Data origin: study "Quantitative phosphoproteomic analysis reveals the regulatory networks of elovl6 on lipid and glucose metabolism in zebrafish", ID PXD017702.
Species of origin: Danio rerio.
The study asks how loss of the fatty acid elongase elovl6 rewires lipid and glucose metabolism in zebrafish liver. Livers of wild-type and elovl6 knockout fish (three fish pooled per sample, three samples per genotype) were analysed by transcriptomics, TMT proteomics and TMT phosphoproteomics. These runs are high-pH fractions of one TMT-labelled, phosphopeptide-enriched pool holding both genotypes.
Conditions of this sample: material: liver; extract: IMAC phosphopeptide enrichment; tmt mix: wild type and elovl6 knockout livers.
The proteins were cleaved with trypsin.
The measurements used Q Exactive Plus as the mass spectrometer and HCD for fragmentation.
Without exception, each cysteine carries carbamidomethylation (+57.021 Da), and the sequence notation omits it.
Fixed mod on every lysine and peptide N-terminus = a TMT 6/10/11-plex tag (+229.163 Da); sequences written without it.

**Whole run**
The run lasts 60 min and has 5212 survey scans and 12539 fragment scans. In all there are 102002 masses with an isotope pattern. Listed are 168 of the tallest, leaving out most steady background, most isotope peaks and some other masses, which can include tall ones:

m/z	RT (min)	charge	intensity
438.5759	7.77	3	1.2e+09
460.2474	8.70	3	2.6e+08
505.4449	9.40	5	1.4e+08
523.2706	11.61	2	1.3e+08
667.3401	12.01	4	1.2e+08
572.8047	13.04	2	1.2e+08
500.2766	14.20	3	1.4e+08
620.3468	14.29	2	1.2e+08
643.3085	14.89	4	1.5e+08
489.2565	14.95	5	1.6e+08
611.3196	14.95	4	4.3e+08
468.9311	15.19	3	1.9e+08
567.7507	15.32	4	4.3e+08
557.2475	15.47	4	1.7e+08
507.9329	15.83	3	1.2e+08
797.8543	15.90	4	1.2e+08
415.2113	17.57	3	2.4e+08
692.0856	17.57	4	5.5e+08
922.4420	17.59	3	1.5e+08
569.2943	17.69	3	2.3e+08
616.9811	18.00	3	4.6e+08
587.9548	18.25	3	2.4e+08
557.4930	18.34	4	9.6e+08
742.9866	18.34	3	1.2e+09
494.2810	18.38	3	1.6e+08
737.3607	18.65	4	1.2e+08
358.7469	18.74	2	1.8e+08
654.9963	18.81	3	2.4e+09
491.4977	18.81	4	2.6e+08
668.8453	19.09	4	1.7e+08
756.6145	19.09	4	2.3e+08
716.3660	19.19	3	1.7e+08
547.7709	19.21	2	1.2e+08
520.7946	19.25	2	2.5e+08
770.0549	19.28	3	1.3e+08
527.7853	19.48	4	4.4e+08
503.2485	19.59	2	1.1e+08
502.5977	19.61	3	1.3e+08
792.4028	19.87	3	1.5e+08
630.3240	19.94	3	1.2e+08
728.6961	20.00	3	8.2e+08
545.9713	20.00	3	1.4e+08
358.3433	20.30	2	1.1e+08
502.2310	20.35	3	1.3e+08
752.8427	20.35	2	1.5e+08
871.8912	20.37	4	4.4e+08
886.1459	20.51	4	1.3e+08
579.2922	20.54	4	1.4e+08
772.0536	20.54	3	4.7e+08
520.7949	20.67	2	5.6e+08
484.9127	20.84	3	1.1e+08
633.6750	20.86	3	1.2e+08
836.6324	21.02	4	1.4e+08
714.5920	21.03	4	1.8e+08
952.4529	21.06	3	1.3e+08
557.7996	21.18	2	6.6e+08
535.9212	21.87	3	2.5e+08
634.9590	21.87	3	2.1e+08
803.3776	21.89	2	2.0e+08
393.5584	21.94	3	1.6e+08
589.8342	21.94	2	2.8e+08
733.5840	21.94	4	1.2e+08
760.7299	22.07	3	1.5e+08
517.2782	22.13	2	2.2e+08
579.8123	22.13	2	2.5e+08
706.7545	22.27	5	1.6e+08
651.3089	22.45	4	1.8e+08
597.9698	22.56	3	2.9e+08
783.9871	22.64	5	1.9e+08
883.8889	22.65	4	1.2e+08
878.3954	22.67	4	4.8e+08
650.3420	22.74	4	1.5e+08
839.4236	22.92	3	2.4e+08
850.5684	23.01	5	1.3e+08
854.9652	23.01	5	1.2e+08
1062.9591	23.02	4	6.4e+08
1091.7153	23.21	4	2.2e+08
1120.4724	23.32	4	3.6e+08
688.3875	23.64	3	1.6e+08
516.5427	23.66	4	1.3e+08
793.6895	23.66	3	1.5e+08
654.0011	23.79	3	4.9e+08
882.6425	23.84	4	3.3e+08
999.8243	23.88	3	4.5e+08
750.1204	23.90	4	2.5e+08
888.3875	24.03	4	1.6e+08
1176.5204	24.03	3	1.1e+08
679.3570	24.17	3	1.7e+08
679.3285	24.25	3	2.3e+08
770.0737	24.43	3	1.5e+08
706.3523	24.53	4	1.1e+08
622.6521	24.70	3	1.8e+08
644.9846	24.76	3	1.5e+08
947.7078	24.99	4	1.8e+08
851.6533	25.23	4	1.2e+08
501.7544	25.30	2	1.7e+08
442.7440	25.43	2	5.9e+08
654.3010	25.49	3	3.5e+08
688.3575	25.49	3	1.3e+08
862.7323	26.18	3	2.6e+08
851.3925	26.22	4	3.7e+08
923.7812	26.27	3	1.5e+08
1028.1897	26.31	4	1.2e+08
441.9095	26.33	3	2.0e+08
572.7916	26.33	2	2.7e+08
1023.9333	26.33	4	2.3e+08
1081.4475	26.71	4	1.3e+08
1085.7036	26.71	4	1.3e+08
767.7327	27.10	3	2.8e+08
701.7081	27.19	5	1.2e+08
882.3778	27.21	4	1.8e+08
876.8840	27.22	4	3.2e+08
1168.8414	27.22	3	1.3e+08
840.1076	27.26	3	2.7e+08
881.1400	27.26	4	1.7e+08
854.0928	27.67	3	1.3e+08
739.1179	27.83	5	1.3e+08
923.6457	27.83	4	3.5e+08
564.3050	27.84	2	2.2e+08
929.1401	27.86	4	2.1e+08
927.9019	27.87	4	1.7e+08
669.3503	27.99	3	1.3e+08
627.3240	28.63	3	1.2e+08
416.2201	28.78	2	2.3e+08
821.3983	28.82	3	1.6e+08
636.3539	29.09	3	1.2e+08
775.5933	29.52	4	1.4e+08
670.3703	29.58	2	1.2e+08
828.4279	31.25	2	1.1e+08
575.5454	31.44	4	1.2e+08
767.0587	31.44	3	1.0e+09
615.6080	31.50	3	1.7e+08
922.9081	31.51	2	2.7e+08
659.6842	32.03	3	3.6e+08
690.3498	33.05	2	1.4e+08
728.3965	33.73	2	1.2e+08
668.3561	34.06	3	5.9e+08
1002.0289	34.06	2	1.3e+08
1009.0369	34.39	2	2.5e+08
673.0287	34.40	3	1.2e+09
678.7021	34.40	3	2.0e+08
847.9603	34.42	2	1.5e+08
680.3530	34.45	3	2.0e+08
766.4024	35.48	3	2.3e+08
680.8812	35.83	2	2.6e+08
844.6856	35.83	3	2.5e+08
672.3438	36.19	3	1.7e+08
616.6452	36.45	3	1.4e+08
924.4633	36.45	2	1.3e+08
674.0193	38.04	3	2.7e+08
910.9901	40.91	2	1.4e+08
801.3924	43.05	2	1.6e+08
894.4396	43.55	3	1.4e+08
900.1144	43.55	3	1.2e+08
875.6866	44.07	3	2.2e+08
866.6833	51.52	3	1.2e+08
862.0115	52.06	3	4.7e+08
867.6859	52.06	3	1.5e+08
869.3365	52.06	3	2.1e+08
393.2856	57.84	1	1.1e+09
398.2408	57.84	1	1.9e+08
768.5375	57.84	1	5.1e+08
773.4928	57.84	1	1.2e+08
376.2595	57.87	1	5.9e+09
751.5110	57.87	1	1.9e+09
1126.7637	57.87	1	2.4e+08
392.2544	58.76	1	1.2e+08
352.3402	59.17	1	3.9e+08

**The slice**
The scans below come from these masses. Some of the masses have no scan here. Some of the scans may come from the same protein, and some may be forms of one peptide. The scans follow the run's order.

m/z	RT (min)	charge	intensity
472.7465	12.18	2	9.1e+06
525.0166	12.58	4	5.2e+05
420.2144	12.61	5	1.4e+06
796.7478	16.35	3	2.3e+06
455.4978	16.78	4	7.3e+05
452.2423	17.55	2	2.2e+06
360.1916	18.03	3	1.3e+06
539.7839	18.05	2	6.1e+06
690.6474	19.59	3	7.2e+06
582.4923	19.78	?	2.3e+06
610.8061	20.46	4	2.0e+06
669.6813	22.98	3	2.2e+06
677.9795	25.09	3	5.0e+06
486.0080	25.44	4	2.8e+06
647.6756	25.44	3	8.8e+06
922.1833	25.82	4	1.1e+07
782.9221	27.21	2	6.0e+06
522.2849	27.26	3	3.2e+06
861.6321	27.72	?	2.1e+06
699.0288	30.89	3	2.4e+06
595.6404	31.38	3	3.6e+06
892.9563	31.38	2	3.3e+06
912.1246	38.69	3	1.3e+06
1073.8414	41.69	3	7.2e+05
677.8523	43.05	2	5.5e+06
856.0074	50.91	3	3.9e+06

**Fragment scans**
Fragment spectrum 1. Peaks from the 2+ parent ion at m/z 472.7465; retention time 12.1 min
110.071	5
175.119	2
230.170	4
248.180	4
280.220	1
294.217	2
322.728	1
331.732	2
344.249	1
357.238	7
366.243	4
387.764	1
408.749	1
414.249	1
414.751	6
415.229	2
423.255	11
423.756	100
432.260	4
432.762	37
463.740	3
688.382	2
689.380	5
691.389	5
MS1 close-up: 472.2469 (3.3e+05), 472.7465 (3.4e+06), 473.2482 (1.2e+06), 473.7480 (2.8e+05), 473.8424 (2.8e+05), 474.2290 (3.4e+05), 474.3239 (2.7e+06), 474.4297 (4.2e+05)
Top candidate: no peptide assigned

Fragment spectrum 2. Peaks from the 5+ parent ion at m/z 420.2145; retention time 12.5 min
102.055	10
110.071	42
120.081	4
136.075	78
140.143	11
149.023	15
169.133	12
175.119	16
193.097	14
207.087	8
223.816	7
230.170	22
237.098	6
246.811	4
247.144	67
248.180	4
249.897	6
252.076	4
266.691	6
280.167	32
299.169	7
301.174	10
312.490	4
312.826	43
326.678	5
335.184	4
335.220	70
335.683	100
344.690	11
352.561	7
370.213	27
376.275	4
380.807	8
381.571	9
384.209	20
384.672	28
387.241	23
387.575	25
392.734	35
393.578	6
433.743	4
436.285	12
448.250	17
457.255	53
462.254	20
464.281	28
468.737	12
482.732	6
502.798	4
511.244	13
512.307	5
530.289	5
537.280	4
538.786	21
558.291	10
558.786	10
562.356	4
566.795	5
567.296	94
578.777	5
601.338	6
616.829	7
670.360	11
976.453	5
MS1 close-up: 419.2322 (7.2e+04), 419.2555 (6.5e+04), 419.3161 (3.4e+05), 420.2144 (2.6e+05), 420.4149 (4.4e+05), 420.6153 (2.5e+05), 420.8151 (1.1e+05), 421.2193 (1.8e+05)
Top candidate: PHHS[Phospho]PVGYEDHKR
Probability correct: 0.99
Ion assignments:
- 175.119: y1
- 266.691: y2^2+
- 335.220: y3^2+
- 223.816: y3^3+
- 392.734: y4^2+
- 457.255: y5^2+
- 538.786: y6^2+
- 567.296: y7^2+
- 616.829: y8^2+
- 464.281: b2
- 601.338: b3
- 301.174: b3^2+
- 384.672: b4^2+
- 482.732: b6^2+
- 511.244: b7^2+
- 448.250: y5-H2O^2+
- 558.291: y7-H2O^2+
- 558.786: y7-NH3^2+
- 670.360: b4-H3PO4
- 335.683: b4-H3PO4^2+
- 384.209: b5-H3PO4^2+
- 433.743: b6-H3PO4^2+
- 462.254: b7-H3PO4^2+
- 436.285: a2
- 102.055: Imm-E
- 110.071: Imm-H
- 136.075: Imm-Y
- 230.170: intact tag

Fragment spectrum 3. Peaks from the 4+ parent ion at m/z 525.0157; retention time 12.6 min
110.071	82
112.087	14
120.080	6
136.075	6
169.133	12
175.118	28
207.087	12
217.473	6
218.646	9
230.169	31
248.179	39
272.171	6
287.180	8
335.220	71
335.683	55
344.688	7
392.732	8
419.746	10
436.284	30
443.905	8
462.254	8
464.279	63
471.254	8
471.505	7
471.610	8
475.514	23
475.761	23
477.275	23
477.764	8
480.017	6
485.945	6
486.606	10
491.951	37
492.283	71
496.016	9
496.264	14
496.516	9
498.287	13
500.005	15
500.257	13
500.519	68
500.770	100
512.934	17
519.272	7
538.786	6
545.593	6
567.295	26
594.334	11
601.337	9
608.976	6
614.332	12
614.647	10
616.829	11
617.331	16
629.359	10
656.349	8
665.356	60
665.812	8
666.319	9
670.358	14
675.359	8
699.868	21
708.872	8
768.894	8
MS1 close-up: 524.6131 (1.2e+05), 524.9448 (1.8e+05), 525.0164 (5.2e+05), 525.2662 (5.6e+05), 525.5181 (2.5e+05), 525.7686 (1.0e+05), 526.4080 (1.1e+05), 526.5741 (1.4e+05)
The same neutral mass as scan 2, at another charge and at about the same time. Shared peaks include scan 2's b2, b3, y1, y3^2+, y4^2+, y6^2+, y7^2+ and y8^2+.
Top candidate: PHHS[Phospho]PVGYEDHKR
Probability correct: 0.99
Ion assignments:
- 175.118: y1
- 335.220: y3^2+
- 392.732: y4^2+
- 538.786: y6^2+
- 567.295: y7^2+
- 616.829: y8^2+
- 665.356: y9^2+
- 443.905: y9^3+
- 464.279: b2
- 601.337: b3
- 656.349: y9-H2O^2+
- 699.868: y10-H3PO4^2+
- 670.358: b4-H3PO4
- 335.683: b4-H3PO4^2+
- 462.254: b7-H3PO4^2+
- 665.812: b10-H3PO4^2+
- 436.284: a2
- 500.519: precursor-H3PO4^4+
- 110.071: Imm-H
- 112.087: Imm-R-NH3
- 136.075: Imm-Y
- 230.169: intact tag
- 500.770: precursor-H3PO4^4+ isotope
- 617.331: y8^2+ isotope
- 666.319: b10-H3PO4^2+ isotope

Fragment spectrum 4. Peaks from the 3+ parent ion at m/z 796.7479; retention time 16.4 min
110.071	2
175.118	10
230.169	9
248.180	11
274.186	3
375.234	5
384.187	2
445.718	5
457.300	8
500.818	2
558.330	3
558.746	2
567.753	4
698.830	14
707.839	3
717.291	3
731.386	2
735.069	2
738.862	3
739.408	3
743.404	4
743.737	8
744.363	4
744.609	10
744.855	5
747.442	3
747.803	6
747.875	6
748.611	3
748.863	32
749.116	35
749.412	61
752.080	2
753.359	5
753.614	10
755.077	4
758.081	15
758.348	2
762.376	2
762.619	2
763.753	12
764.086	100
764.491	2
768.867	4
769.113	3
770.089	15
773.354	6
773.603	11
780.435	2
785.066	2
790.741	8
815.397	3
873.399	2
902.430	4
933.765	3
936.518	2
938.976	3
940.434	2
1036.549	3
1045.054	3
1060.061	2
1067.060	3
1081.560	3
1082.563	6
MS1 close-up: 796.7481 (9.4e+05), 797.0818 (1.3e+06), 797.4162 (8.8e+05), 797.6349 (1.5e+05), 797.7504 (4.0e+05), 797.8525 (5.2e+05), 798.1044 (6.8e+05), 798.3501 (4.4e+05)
Top candidate: RKTS[Phospho]STSSISQQASPER
Probability correct: 0.65
Other candidates: RKT[Phospho]SSTSSISQQASPER (confidence 0.15); RKTSS[Phospho]TSSISQQASPER (confidence 0.05)
Ion assignments (top candidate):
- 175.118: y1
- 815.397: y7
- 902.430: y8
- 384.187: y3-NH3
- 457.300: b4-H3PO4^2+
- 1081.560: b5-NH3
- 500.818: b5-H3PO4^2+
- 764.086: precursor-H3PO4^3+
- 790.741: precursor-H2O^3+
- 230.169: intact tag

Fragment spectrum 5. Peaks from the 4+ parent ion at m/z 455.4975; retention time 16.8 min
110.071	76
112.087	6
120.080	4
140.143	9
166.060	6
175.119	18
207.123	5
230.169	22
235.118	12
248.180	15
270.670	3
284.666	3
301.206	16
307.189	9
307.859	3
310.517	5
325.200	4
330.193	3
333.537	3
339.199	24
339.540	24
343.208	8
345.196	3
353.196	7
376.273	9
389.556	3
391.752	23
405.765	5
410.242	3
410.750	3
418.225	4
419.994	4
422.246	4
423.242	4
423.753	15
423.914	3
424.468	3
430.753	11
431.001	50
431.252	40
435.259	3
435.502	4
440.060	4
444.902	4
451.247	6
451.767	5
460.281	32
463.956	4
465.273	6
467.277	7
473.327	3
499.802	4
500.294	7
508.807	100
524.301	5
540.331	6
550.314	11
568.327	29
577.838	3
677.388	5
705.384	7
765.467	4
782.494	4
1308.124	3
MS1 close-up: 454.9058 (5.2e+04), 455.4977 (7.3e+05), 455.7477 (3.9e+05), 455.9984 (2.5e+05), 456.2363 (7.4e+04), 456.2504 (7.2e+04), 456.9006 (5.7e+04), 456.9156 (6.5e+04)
Top candidate: APS[Phospho]THPHGLIRPAR
Probability correct: 0.90
Other candidates: APST[Phospho]HPHGLIRPAR (confidence 0.05)
Ion assignments (top candidate):
- 175.119: y1
- 343.208: y3
- 782.494: y7
- 391.752: y7^2+
- 460.281: y8^2+
- 307.189: y8^3+
- 508.807: y9^2+
- 339.540: y9^3+
- 301.206: b1
- 765.467: y7-NH3
- 451.767: y8-NH3^2+
- 500.294: y9-NH3^2+
- 467.277: b3-H3PO4
- 568.327: b4-H3PO4
- 705.384: b5-H3PO4
- 353.196: b5-H3PO4^2+
- 431.001: precursor-H3PO4^4+
- 207.123: int. HP-CO
- 235.118: int. HP
- 110.071: Imm-H
- 112.087: Imm-R-NH3
- 230.169: intact tag
- 431.252: precursor-H3PO4^4+ isotope

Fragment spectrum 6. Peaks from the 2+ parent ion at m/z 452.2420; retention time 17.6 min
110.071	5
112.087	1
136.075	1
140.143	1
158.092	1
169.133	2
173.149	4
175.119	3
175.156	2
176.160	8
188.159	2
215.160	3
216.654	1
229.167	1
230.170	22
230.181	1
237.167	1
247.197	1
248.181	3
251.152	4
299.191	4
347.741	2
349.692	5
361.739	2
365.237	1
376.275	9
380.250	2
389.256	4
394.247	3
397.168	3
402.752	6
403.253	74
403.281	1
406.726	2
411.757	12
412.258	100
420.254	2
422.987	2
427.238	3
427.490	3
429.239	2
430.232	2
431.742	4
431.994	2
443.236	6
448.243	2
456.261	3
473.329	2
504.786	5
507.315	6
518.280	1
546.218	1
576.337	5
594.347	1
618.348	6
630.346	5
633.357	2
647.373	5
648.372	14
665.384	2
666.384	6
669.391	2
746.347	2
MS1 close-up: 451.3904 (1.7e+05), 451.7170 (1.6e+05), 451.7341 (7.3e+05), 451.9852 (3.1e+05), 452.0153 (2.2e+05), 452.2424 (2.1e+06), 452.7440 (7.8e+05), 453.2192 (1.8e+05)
Top candidate: no reliable match

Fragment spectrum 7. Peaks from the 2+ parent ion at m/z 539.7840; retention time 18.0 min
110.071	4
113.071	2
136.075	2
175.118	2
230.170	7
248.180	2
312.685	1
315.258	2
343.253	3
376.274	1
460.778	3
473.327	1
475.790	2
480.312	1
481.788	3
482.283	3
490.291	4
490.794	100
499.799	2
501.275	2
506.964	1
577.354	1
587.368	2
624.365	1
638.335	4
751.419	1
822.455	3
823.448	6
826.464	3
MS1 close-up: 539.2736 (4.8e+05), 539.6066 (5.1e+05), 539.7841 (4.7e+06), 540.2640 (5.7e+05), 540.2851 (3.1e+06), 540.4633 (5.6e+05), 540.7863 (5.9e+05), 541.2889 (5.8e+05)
Top candidate: LHSGLS[Phospho]R
Probability correct: 0.85
Other candidates: IHSGLS[Phospho]R (confidence 0.15)
Ion assignments (top candidate):
- 175.118: y1
- 343.253: b1
- 480.312: b2
- 624.365: b4
- 312.685: b4^2+
- 501.275: y5-H3PO4
- 638.335: y6-H3PO4
- 315.258: a1
- 490.794: precursor-H3PO4^2+
- 110.071: Imm-H
- 230.170: intact tag

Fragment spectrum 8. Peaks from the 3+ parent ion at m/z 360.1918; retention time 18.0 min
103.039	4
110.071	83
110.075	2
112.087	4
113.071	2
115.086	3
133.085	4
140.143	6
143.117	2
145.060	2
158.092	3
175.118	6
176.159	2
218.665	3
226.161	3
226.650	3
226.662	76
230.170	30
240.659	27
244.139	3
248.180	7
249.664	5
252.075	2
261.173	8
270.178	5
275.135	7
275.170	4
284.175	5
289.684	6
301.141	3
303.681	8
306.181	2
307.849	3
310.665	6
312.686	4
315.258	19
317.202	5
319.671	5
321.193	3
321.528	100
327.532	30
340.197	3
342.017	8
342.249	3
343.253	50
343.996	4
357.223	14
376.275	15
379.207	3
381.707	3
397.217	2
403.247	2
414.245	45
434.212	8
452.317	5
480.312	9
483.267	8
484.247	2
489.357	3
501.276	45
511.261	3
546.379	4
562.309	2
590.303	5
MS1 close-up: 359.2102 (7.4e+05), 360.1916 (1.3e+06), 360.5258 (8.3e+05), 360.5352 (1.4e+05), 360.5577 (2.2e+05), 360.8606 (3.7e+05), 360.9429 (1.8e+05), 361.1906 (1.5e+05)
The same neutral mass as scan 7, in a different charge state and at about the same time. Recurring here: that scan's b1, b2, b4^2+ and y1.
Top candidate: LHSGLS[Phospho]R
Probability correct: 0.85
Other candidates: IHSGLS[Phospho]R (confidence 0.15)
Ion assignments (top candidate):
- 175.118: y1
- 343.253: b1
- 480.312: b2
- 240.659: b2^2+
- 284.175: b3^2+
- 312.686: b4^2+
- 158.092: y1-NH3
- 244.139: y2-H3PO4
- 357.223: y3-H3PO4
- 414.245: y4-H3PO4
- 501.276: y5-H3PO4
- 319.671: y6-H3PO4^2+
- 275.170: b3-H2O^2+
- 303.681: b4-H2O^2+
- 315.258: a1
- 452.317: a2
- 327.532: precursor-H3PO4^3+
- 145.060: int. SG
- 110.071: Imm-H
- 112.087: Imm-R-NH3
- 230.170: intact tag

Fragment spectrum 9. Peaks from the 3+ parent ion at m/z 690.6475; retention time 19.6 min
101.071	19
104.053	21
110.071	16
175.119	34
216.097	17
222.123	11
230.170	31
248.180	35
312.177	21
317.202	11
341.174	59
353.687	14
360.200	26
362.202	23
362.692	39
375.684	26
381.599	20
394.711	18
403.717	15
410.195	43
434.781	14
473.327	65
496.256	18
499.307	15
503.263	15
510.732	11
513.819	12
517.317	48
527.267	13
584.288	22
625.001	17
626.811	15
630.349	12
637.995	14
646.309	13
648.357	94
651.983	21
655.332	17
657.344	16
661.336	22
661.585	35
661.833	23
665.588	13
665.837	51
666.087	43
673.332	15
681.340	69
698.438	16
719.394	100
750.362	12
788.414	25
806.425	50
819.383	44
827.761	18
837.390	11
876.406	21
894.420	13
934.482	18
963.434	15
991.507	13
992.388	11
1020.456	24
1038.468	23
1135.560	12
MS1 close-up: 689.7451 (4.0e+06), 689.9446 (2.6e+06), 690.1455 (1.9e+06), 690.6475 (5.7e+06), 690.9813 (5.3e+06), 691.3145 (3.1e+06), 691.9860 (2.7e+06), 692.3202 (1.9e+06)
Top candidate: SLSMASQGSGSS[Phospho]PGSQHR
Probability correct: 0.99
Ion assignments:
- 175.119: y1
- 312.177: y2
- 527.267: y4
- 584.288: y5
- 681.340: y6
- 341.174: y6^2+
- 992.388: y9
- 317.202: b1
- 517.317: b3
- 648.357: b4
- 719.394: b5
- 806.425: b6
- 934.482: b7
- 991.507: b8
- 1135.560: b10
- 750.362: y7-H3PO4
- 375.684: y7-H3PO4^2+
- 837.390: y8-H3PO4
- 894.420: y9-H3PO4
- 1038.468: y11-H3PO4
- 499.307: b3-H2O
- 630.349: b4-H2O
- 788.414: b6-H2O
- 216.097: int. SQ
- 101.071: Imm-Q
- 104.053: Imm-M
- 110.071: Imm-H
- 230.170: intact tag

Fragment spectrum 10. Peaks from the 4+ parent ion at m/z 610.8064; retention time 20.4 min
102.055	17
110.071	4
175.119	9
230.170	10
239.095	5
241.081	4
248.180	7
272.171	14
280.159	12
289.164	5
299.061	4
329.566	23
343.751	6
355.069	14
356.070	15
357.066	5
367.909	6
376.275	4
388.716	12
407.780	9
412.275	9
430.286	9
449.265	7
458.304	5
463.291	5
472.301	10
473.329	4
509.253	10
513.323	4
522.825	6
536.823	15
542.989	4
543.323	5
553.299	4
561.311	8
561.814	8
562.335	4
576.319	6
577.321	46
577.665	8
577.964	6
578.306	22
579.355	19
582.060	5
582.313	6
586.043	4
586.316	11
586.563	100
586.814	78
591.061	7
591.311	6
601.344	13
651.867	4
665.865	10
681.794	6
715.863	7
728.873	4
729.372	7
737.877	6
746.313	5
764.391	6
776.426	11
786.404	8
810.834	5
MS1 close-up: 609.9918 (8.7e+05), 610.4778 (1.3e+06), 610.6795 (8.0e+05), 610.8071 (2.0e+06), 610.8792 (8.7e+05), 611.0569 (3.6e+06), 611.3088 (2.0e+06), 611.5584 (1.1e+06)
Top candidate: LSM[Oxidation]PPPPTTTNTT[Phospho]PPHNRR
Probability correct: 0.45
Other candidates: LSM[Oxidation]PPPPT[Phospho]TTNTTPPHNRR (confidence 0.15); LSM[Oxidation]PPPPTT[Phospho]TNTTPPHNRR (confidence 0.10); LSM[Oxidation]PPPPTTT[Phospho]NTTPPHNRR (confidence 0.10)
Ion assignments (top candidate):
- 175.119: y1
- 776.426: y6
- 388.716: y6^2+
- 430.286: b2
- 577.321: b3
- 737.877: y13-H3PO4^2+
- 786.404: y14-H3PO4^2+
- 412.275: b2-H2O
- 513.323: b3-CH4SO
- 586.316: precursor-H3PO4^4+
- 110.071: Imm-H
- 230.170: intact tag

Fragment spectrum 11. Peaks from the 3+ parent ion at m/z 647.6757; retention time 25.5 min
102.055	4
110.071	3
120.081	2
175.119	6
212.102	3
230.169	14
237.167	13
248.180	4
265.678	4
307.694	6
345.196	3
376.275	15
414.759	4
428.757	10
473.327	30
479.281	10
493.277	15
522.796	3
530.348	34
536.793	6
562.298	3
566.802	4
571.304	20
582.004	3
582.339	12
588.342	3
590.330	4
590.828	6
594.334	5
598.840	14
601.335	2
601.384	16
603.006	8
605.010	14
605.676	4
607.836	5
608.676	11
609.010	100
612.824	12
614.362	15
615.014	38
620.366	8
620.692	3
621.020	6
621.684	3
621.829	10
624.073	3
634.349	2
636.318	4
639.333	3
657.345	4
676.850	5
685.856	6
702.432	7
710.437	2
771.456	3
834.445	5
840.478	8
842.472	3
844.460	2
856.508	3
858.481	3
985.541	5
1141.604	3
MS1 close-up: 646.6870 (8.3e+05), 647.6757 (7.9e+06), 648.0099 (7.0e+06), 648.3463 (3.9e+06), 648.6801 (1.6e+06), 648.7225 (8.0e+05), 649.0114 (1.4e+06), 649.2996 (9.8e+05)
Top candidate: RVELEESS[Phospho]TAGPK
Probability correct: 0.95
Ion assignments:
- 376.275: y1
- 473.327: y2
- 237.167: y2^2+
- 530.348: y3
- 265.678: y3^2+
- 601.384: y4
- 702.432: y5
- 307.694: b3^2+
- 856.508: b5
- 428.757: b5^2+
- 985.541: b6
- 493.277: b6^2+
- 536.793: b7^2+
- 771.456: y6-H3PO4
- 858.481: y7-H3PO4
- 710.437: b4-NH3
- 1141.604: b8-H3PO4
- 571.304: b8-H3PO4^2+
- 621.829: b9-H3PO4^2+
- 657.345: b10-H3PO4^2+
- 685.856: b11-H3PO4^2+
- 615.014: precursor-H3PO4^3+
- 102.055: Imm-E
- 230.169: intact tag

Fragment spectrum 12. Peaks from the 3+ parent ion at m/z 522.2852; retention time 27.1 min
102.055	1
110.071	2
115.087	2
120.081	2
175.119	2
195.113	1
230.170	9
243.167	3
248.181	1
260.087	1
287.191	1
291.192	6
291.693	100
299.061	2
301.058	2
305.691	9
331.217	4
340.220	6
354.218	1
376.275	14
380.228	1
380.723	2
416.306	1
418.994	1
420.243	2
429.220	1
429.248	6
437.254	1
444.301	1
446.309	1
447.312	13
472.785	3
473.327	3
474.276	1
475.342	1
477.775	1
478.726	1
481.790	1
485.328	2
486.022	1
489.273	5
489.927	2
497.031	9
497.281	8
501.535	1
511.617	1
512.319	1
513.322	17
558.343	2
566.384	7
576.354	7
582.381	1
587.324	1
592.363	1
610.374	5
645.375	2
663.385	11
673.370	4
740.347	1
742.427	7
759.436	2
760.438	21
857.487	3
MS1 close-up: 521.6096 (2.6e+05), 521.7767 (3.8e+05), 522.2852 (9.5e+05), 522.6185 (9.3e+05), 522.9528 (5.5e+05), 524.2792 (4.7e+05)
Top candidate: TIS[Phospho]PPPSEAK
Probability correct: 0.99
Ion assignments:
- 376.275: y1
- 447.312: y2
- 576.354: y3
- 663.385: y4
- 760.438: y5
- 380.723: y5^2+
- 857.487: y6
- 429.248: y6^2+
- 477.775: y7^2+
- 331.217: b1
- 444.301: b2
- 558.343: y3-H2O
- 645.375: y4-H2O
- 742.427: y5-H2O
- 420.243: y6-H2O^2+
- 513.322: b3-H3PO4
- 610.374: b4-H3PO4
- 416.306: a2
- 102.055: Imm-E
- 230.170: intact tag

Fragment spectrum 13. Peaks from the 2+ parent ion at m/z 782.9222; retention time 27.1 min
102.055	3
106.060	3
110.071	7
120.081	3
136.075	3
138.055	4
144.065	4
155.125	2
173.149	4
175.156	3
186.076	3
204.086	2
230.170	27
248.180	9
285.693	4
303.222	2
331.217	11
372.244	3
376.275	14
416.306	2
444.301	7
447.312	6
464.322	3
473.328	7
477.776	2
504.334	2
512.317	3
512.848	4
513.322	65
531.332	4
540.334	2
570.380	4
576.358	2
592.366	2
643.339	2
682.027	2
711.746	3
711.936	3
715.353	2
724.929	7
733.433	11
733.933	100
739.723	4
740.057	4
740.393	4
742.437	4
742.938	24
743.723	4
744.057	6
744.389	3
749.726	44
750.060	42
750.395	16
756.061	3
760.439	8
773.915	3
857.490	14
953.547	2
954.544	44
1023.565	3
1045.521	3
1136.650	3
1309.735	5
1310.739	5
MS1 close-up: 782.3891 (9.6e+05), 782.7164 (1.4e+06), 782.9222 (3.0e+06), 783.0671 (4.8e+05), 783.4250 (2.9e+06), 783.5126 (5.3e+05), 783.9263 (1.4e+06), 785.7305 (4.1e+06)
The same neutral mass as scan 12, at another charge and at about the same time. The peaks in common include scan 12's b1, b2, y1, y2, y3, y5, y6 and y7^2+.
Top candidate: TIS[Phospho]PPPSEAK
Probability correct: 0.99
Ion assignments:
- 376.275: y1
- 447.312: y2
- 576.358: y3
- 760.439: y5
- 857.490: y6
- 954.544: y7
- 477.776: y7^2+
- 331.217: b1
- 444.301: b2
- 1023.565: y8-H3PO4
- 1136.650: y9-H3PO4
- 513.322: b3-H3PO4
- 303.222: a1
- 416.306: a2
- 733.933: precursor-H3PO4^2+
- 773.915: precursor-H2O^2+
- 102.055: Imm-E
- 230.170: intact tag

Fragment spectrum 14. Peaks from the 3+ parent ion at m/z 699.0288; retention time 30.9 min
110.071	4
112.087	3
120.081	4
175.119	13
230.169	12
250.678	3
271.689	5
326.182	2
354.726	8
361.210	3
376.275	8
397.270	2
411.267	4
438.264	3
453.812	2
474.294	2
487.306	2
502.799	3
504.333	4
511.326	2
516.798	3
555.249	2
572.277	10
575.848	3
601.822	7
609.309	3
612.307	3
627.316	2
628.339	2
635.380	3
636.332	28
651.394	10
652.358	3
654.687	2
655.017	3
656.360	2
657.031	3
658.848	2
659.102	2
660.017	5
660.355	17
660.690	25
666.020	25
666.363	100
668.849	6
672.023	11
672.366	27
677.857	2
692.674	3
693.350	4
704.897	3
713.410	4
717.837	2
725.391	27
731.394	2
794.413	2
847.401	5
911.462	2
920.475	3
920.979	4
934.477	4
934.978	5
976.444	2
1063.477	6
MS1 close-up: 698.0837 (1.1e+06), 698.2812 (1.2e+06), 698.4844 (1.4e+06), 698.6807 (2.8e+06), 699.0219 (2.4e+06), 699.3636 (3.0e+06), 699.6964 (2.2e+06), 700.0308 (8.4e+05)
Top candidate: RRPS[Phospho]LLSEFQPGNER
Probability correct: 0.99
Ion assignments:
- 175.119: y1
- 572.277: y5
- 847.401: y7
- 976.444: y8
- 1063.477: y9
- 271.689: b2^2+
- 516.798: b6^2+
- 555.249: y5-NH3
- 354.726: b4-H3PO4^2+
- 411.267: b5-H3PO4^2+
- 511.326: b7-H3PO4^2+
- 575.848: b8-H3PO4^2+
- 713.410: b10-H3PO4^2+
- 666.363: precursor-H3PO4^3+
- 693.350: precursor-NH3^3+
- 112.087: Imm-R-NH3
- 120.081: Imm-F
- 230.169: intact tag

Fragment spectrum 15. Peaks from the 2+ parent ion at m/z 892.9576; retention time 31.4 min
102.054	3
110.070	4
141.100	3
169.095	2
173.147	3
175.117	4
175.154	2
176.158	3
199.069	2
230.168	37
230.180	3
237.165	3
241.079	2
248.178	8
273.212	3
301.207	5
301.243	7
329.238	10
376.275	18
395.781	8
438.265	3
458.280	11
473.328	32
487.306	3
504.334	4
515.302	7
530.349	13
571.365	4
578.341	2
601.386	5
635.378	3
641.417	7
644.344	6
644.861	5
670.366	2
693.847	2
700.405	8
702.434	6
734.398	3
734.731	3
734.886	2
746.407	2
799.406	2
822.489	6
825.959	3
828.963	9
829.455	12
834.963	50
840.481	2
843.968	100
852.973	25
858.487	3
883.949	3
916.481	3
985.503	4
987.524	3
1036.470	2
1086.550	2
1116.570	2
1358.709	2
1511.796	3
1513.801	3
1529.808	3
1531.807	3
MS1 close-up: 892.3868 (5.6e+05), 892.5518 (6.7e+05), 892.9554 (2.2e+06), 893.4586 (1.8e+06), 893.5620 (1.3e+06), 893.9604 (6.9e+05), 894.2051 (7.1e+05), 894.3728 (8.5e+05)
Compared with scan 11, this peptide measures about 156.10 Da lighter. The peaks in common include scan 11's y1, y2, y3, y4 and y5. Shifted by that mass: scan 11's b5 to 700.405 (b4 here), b6 to 829.455 (b5 here).
Top candidate: VELEESS[Phospho]TAGPK
Probability correct: 0.95
Ion assignments:
- 376.275: y1
- 473.328: y2
- 530.349: y3
- 601.386: y4
- 702.434: y5
- 329.238: b1
- 458.280: b2
- 571.365: b3
- 700.405: b4
- 829.455: b5
- 916.481: b6
- 858.487: y7-H3PO4
- 987.524: y8-H3PO4
- 1116.570: y9-H3PO4
- 1358.709: y11-H3PO4
- 985.503: b7-H3PO4
- 1086.550: b8-H3PO4
- 301.243: a1
- 843.968: precursor-H3PO4^2+
- 883.949: precursor-H2O^2+
- 102.054: Imm-E
- 230.168: intact tag

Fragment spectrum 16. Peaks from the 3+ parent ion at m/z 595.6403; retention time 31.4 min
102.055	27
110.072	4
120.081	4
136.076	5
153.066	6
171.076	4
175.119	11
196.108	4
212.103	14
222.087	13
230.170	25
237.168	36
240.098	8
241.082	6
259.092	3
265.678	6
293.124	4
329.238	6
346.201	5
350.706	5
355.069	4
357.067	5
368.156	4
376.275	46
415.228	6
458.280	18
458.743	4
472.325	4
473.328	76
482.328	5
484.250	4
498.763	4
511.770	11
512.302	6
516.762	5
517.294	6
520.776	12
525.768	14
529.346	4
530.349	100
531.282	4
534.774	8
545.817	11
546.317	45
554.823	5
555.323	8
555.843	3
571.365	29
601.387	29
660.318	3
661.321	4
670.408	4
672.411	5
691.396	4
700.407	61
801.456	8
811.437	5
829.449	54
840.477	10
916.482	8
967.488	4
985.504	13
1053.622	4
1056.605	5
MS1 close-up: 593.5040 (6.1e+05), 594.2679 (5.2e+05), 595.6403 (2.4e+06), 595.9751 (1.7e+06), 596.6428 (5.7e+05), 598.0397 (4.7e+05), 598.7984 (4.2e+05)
Same neutral mass as scan 15, at another charge and at about the same time. Shared peaks include that scan's b3, b4, b5, b6, y1, y2, y3 and y4.
Top candidate: VELEESS[Phospho]TAGPK
Probability correct: 0.85
Other candidates: VELEESST[Phospho]AGPK (confidence 0.10)
Ion assignments (top candidate):
- 376.275: y1
- 473.328: y2
- 237.168: y2^2+
- 530.349: y3
- 265.678: y3^2+
- 601.387: y4
- 329.238: b1
- 458.280: b2
- 571.365: b3
- 700.407: b4
- 829.449: b5
- 916.482: b6
- 811.437: b5-H2O
- 985.504: b7-H3PO4
- 672.411: a4
- 801.456: a5
- 241.082: int. EE-H2O
- 259.092: int. EE
- 102.055: Imm-E
- 230.170: intact tag

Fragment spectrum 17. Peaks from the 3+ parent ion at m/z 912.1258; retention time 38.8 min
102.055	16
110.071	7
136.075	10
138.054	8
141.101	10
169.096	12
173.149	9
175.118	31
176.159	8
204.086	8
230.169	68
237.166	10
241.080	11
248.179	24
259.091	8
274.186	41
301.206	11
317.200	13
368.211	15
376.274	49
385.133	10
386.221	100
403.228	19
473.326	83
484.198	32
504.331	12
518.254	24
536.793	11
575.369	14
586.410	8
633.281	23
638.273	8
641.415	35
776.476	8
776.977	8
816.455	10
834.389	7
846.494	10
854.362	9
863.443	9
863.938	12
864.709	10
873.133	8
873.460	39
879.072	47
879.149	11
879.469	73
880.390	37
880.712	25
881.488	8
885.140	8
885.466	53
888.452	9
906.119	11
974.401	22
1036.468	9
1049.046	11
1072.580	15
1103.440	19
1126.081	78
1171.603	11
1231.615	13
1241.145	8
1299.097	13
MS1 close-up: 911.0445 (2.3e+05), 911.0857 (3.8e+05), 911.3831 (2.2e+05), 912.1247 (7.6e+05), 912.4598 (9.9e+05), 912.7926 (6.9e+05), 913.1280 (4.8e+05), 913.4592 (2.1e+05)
Top candidate: SS[Phospho]PGPVIVIKDEPEDDDEVR
Probability correct: 0.99
Ion assignments:
- 175.118: y1
- 274.186: y2
- 403.228: y3
- 518.254: y4
- 633.281: y5
- 974.401: y8
- 1103.440: y9
- 1049.046: y16^2+
- 1126.081: y18^2+
- 317.200: b1
- 484.198: b2
- 638.273: b4
- 834.389: b6
- 816.455: b11^2+
- 386.221: b2-H3PO4
- 879.469: precursor-H3PO4^3+
- 906.119: precursor-H2O^3+
- 102.055: Imm-E
- 230.169: intact tag

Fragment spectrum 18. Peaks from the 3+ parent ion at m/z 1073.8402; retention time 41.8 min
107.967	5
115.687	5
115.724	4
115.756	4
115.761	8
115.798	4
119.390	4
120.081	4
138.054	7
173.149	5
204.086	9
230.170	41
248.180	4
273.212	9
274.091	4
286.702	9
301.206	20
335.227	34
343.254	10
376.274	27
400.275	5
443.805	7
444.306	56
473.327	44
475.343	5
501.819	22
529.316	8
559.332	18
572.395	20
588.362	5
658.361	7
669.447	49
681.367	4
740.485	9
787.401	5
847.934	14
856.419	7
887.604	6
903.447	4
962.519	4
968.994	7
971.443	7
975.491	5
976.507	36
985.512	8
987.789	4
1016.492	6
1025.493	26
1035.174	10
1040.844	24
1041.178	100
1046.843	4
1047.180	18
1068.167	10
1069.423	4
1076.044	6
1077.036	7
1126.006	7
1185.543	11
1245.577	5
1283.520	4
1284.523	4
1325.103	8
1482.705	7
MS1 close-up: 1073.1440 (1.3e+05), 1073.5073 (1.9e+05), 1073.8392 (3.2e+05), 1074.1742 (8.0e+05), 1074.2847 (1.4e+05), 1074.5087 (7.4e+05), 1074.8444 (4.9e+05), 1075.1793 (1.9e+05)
Top candidate: LGEEES[Phospho]DVDIEGFEEDDDGKPK
Probability correct: 0.99
Ion assignments:
- 376.274: y1
- 473.327: y2
- 887.604: y4
- 444.306: y4^2+
- 501.819: y5^2+
- 559.332: y6^2+
- 681.367: y8^2+
- 847.934: y11^2+
- 968.994: y13^2+
- 1076.044: y15^2+
- 343.254: b1
- 400.275: b2
- 529.316: b3
- 658.361: b4
- 787.401: b5
- 1069.423: b7
- 1283.520: b9
- 903.447: y12-H2O^2+
- 856.419: b6-H3PO4
- 971.443: b7-H3PO4
- 1185.543: b9-H3PO4
- 1325.103: b20-H3PO4^2+
- 1041.178: precursor-H3PO4^3+
- 1068.167: precursor-NH3^3+
- 120.081: Imm-F
- 230.170: intact tag
- 1284.523: b9 isotope

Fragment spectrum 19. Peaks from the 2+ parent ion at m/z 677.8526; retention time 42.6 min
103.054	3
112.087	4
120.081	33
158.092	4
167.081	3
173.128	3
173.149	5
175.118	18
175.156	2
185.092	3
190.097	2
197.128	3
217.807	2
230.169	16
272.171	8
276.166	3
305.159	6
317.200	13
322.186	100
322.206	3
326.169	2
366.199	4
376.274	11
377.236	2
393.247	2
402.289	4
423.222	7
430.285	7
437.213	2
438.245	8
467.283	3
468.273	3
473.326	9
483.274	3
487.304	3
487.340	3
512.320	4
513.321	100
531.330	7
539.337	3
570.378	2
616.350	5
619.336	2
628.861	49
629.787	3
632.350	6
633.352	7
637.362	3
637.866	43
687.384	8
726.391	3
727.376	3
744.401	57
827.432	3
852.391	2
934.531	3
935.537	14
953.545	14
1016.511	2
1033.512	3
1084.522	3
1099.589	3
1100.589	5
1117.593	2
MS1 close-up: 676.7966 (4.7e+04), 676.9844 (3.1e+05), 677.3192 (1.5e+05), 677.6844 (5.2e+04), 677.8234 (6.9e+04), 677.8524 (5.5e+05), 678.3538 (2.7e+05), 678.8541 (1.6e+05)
Top candidate: SIT[Phospho]PPLDFR
Probability correct: 0.99
Ion assignments:
- 175.118: y1
- 322.186: y2
- 437.213: y3
- 744.401: y6
- 317.200: b1
- 430.285: b2
- 1033.512: b7
- 158.092: y1-NH3
- 305.159: y2-NH3
- 726.391: y6-H2O
- 727.376: y6-NH3
- 827.432: y7-H3PO4
- 513.321: b3-H3PO4
- 935.537: b7-H3PO4
- 402.289: a2
- 628.861: precursor-H3PO4^2+
- 326.169: int. PLD
- 423.222: int. PPLD
- 112.087: Imm-R-NH3
- 120.081: Imm-F
- 230.169: intact tag

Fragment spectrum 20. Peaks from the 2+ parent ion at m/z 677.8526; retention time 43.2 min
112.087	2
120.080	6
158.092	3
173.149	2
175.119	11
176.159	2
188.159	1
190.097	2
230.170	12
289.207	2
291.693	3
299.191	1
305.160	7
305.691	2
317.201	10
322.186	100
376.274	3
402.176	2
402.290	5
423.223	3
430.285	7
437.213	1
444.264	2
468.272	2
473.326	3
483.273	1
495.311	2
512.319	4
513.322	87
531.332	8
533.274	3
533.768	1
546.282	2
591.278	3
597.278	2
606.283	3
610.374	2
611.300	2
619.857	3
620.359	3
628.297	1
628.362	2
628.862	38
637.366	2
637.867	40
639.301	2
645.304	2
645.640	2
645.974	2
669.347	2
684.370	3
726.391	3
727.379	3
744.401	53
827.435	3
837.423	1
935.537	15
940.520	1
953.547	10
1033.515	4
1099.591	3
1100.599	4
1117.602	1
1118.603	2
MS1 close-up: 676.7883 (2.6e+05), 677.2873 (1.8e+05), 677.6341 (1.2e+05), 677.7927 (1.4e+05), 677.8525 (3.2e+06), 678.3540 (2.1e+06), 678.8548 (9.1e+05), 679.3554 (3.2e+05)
Same precursor as scan 19. The peaks in common include scan 19's b1, b2, b7, y1, y2, y3 and y6.
Top candidate: SIT[Phospho]PPLDFR
Probability correct: 0.99
Ion assignments:
- 175.119: y1
- 322.186: y2
- 437.213: y3
- 744.401: y6
- 317.201: b1
- 430.285: b2
- 611.300: b3
- 1033.515: b7
- 158.092: y1-NH3
- 305.160: y2-NH3
- 533.274: y4-NH3
- 726.391: y6-H2O
- 727.379: y6-NH3
- 827.435: y7-H3PO4
- 940.520: y8-H3PO4
- 513.322: b3-H3PO4
- 610.374: b4-H3PO4
- 935.537: b7-H3PO4
- 289.207: a1
- 402.290: a2
- 628.862: precursor-H3PO4^2+
- 423.223: int. PPLD
- 112.087: Imm-R-NH3
- 120.080: Imm-F
- 230.170: intact tag

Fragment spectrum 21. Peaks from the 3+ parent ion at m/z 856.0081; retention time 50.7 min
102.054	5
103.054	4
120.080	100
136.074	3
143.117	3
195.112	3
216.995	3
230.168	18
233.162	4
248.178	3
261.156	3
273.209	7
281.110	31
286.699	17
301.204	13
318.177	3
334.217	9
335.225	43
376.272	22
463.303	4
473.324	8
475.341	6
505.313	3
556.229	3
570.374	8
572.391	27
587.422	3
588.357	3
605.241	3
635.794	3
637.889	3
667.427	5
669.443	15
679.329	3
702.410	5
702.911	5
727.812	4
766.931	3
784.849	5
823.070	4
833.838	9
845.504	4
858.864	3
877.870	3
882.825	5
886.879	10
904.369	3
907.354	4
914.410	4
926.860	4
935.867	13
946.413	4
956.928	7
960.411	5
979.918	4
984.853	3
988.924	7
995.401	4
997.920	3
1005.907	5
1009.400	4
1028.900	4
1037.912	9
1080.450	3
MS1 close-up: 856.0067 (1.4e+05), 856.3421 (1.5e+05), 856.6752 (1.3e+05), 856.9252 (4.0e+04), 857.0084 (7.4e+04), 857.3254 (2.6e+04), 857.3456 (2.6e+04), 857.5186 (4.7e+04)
Top candidate: no confident match

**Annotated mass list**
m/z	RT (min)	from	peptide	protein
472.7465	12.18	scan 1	unknown	-
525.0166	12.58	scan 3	PHHS[Phospho]PVGYEDHKR	ncor2
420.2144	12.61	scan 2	PHHS[Phospho]PVGYEDHKR	ncor2
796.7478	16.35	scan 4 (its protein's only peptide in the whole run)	RKTS[Phospho]STSSISQQASPER (site uncertain)	pi4kaa (rests on one peptide)
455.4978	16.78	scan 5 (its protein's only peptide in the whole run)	APS[Phospho]THPHGLIRPAR (site uncertain)	sash1a (rests on one peptide)
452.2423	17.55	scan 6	unknown	-
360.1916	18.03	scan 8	LHSGLS[Phospho]R	ralgapb
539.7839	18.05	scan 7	LHSGLS[Phospho]R	ralgapb
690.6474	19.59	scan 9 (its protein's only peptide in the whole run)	SLSMASQGSGSS[Phospho]PGSQHR	osbpl11 (rests on one peptide)
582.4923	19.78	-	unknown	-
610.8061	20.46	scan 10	LSM[Oxidation]PPPPTTTNTT[Phospho]PPHNRR (only a guess)	ralgapb, if the peptide is right
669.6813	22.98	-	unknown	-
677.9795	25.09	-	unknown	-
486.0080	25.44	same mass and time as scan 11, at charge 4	RVELEESS[Phospho]TAGPK	lmnb2
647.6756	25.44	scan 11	RVELEESS[Phospho]TAGPK	lmnb2
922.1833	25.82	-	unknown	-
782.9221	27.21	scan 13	TIS[Phospho]PPPSEAK	ncor2
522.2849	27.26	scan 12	TIS[Phospho]PPPSEAK	ncor2
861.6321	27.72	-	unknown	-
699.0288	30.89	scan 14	RRPS[Phospho]LLSEFQPGNER	ncor2
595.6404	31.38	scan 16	VELEESS[Phospho]TAGPK (site uncertain)	lmnb2
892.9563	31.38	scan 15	VELEESS[Phospho]TAGPK	lmnb2
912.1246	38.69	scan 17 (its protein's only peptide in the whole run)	SS[Phospho]PGPVIVIKDEPEDDDEVR	trim24 (rests on one peptide)
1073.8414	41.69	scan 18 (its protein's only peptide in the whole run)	LGEEES[Phospho]DVDIEGFEEDDDGKPK	taf1 (rests on one peptide)
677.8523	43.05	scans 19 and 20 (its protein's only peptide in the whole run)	SIT[Phospho]PPLDFR	si:ch211-201o1.1 (rests on one peptide)
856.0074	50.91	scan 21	unknown	-

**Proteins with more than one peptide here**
- Scans 2, 3, 12, 13 and 14: 3 peptides of Nuclear receptor corepressor 2 isoform X1 (ncor2, A0AC58G7M0). These scans cover residues 62-76, 212-221 and 1433-1445 of its 2379 residues.
- Scans 11, 15 and 16: 2 peptides of Lamin-B2 (lmnb2, B3DFN3). These scans cover residues 415-427 of its 583 residues.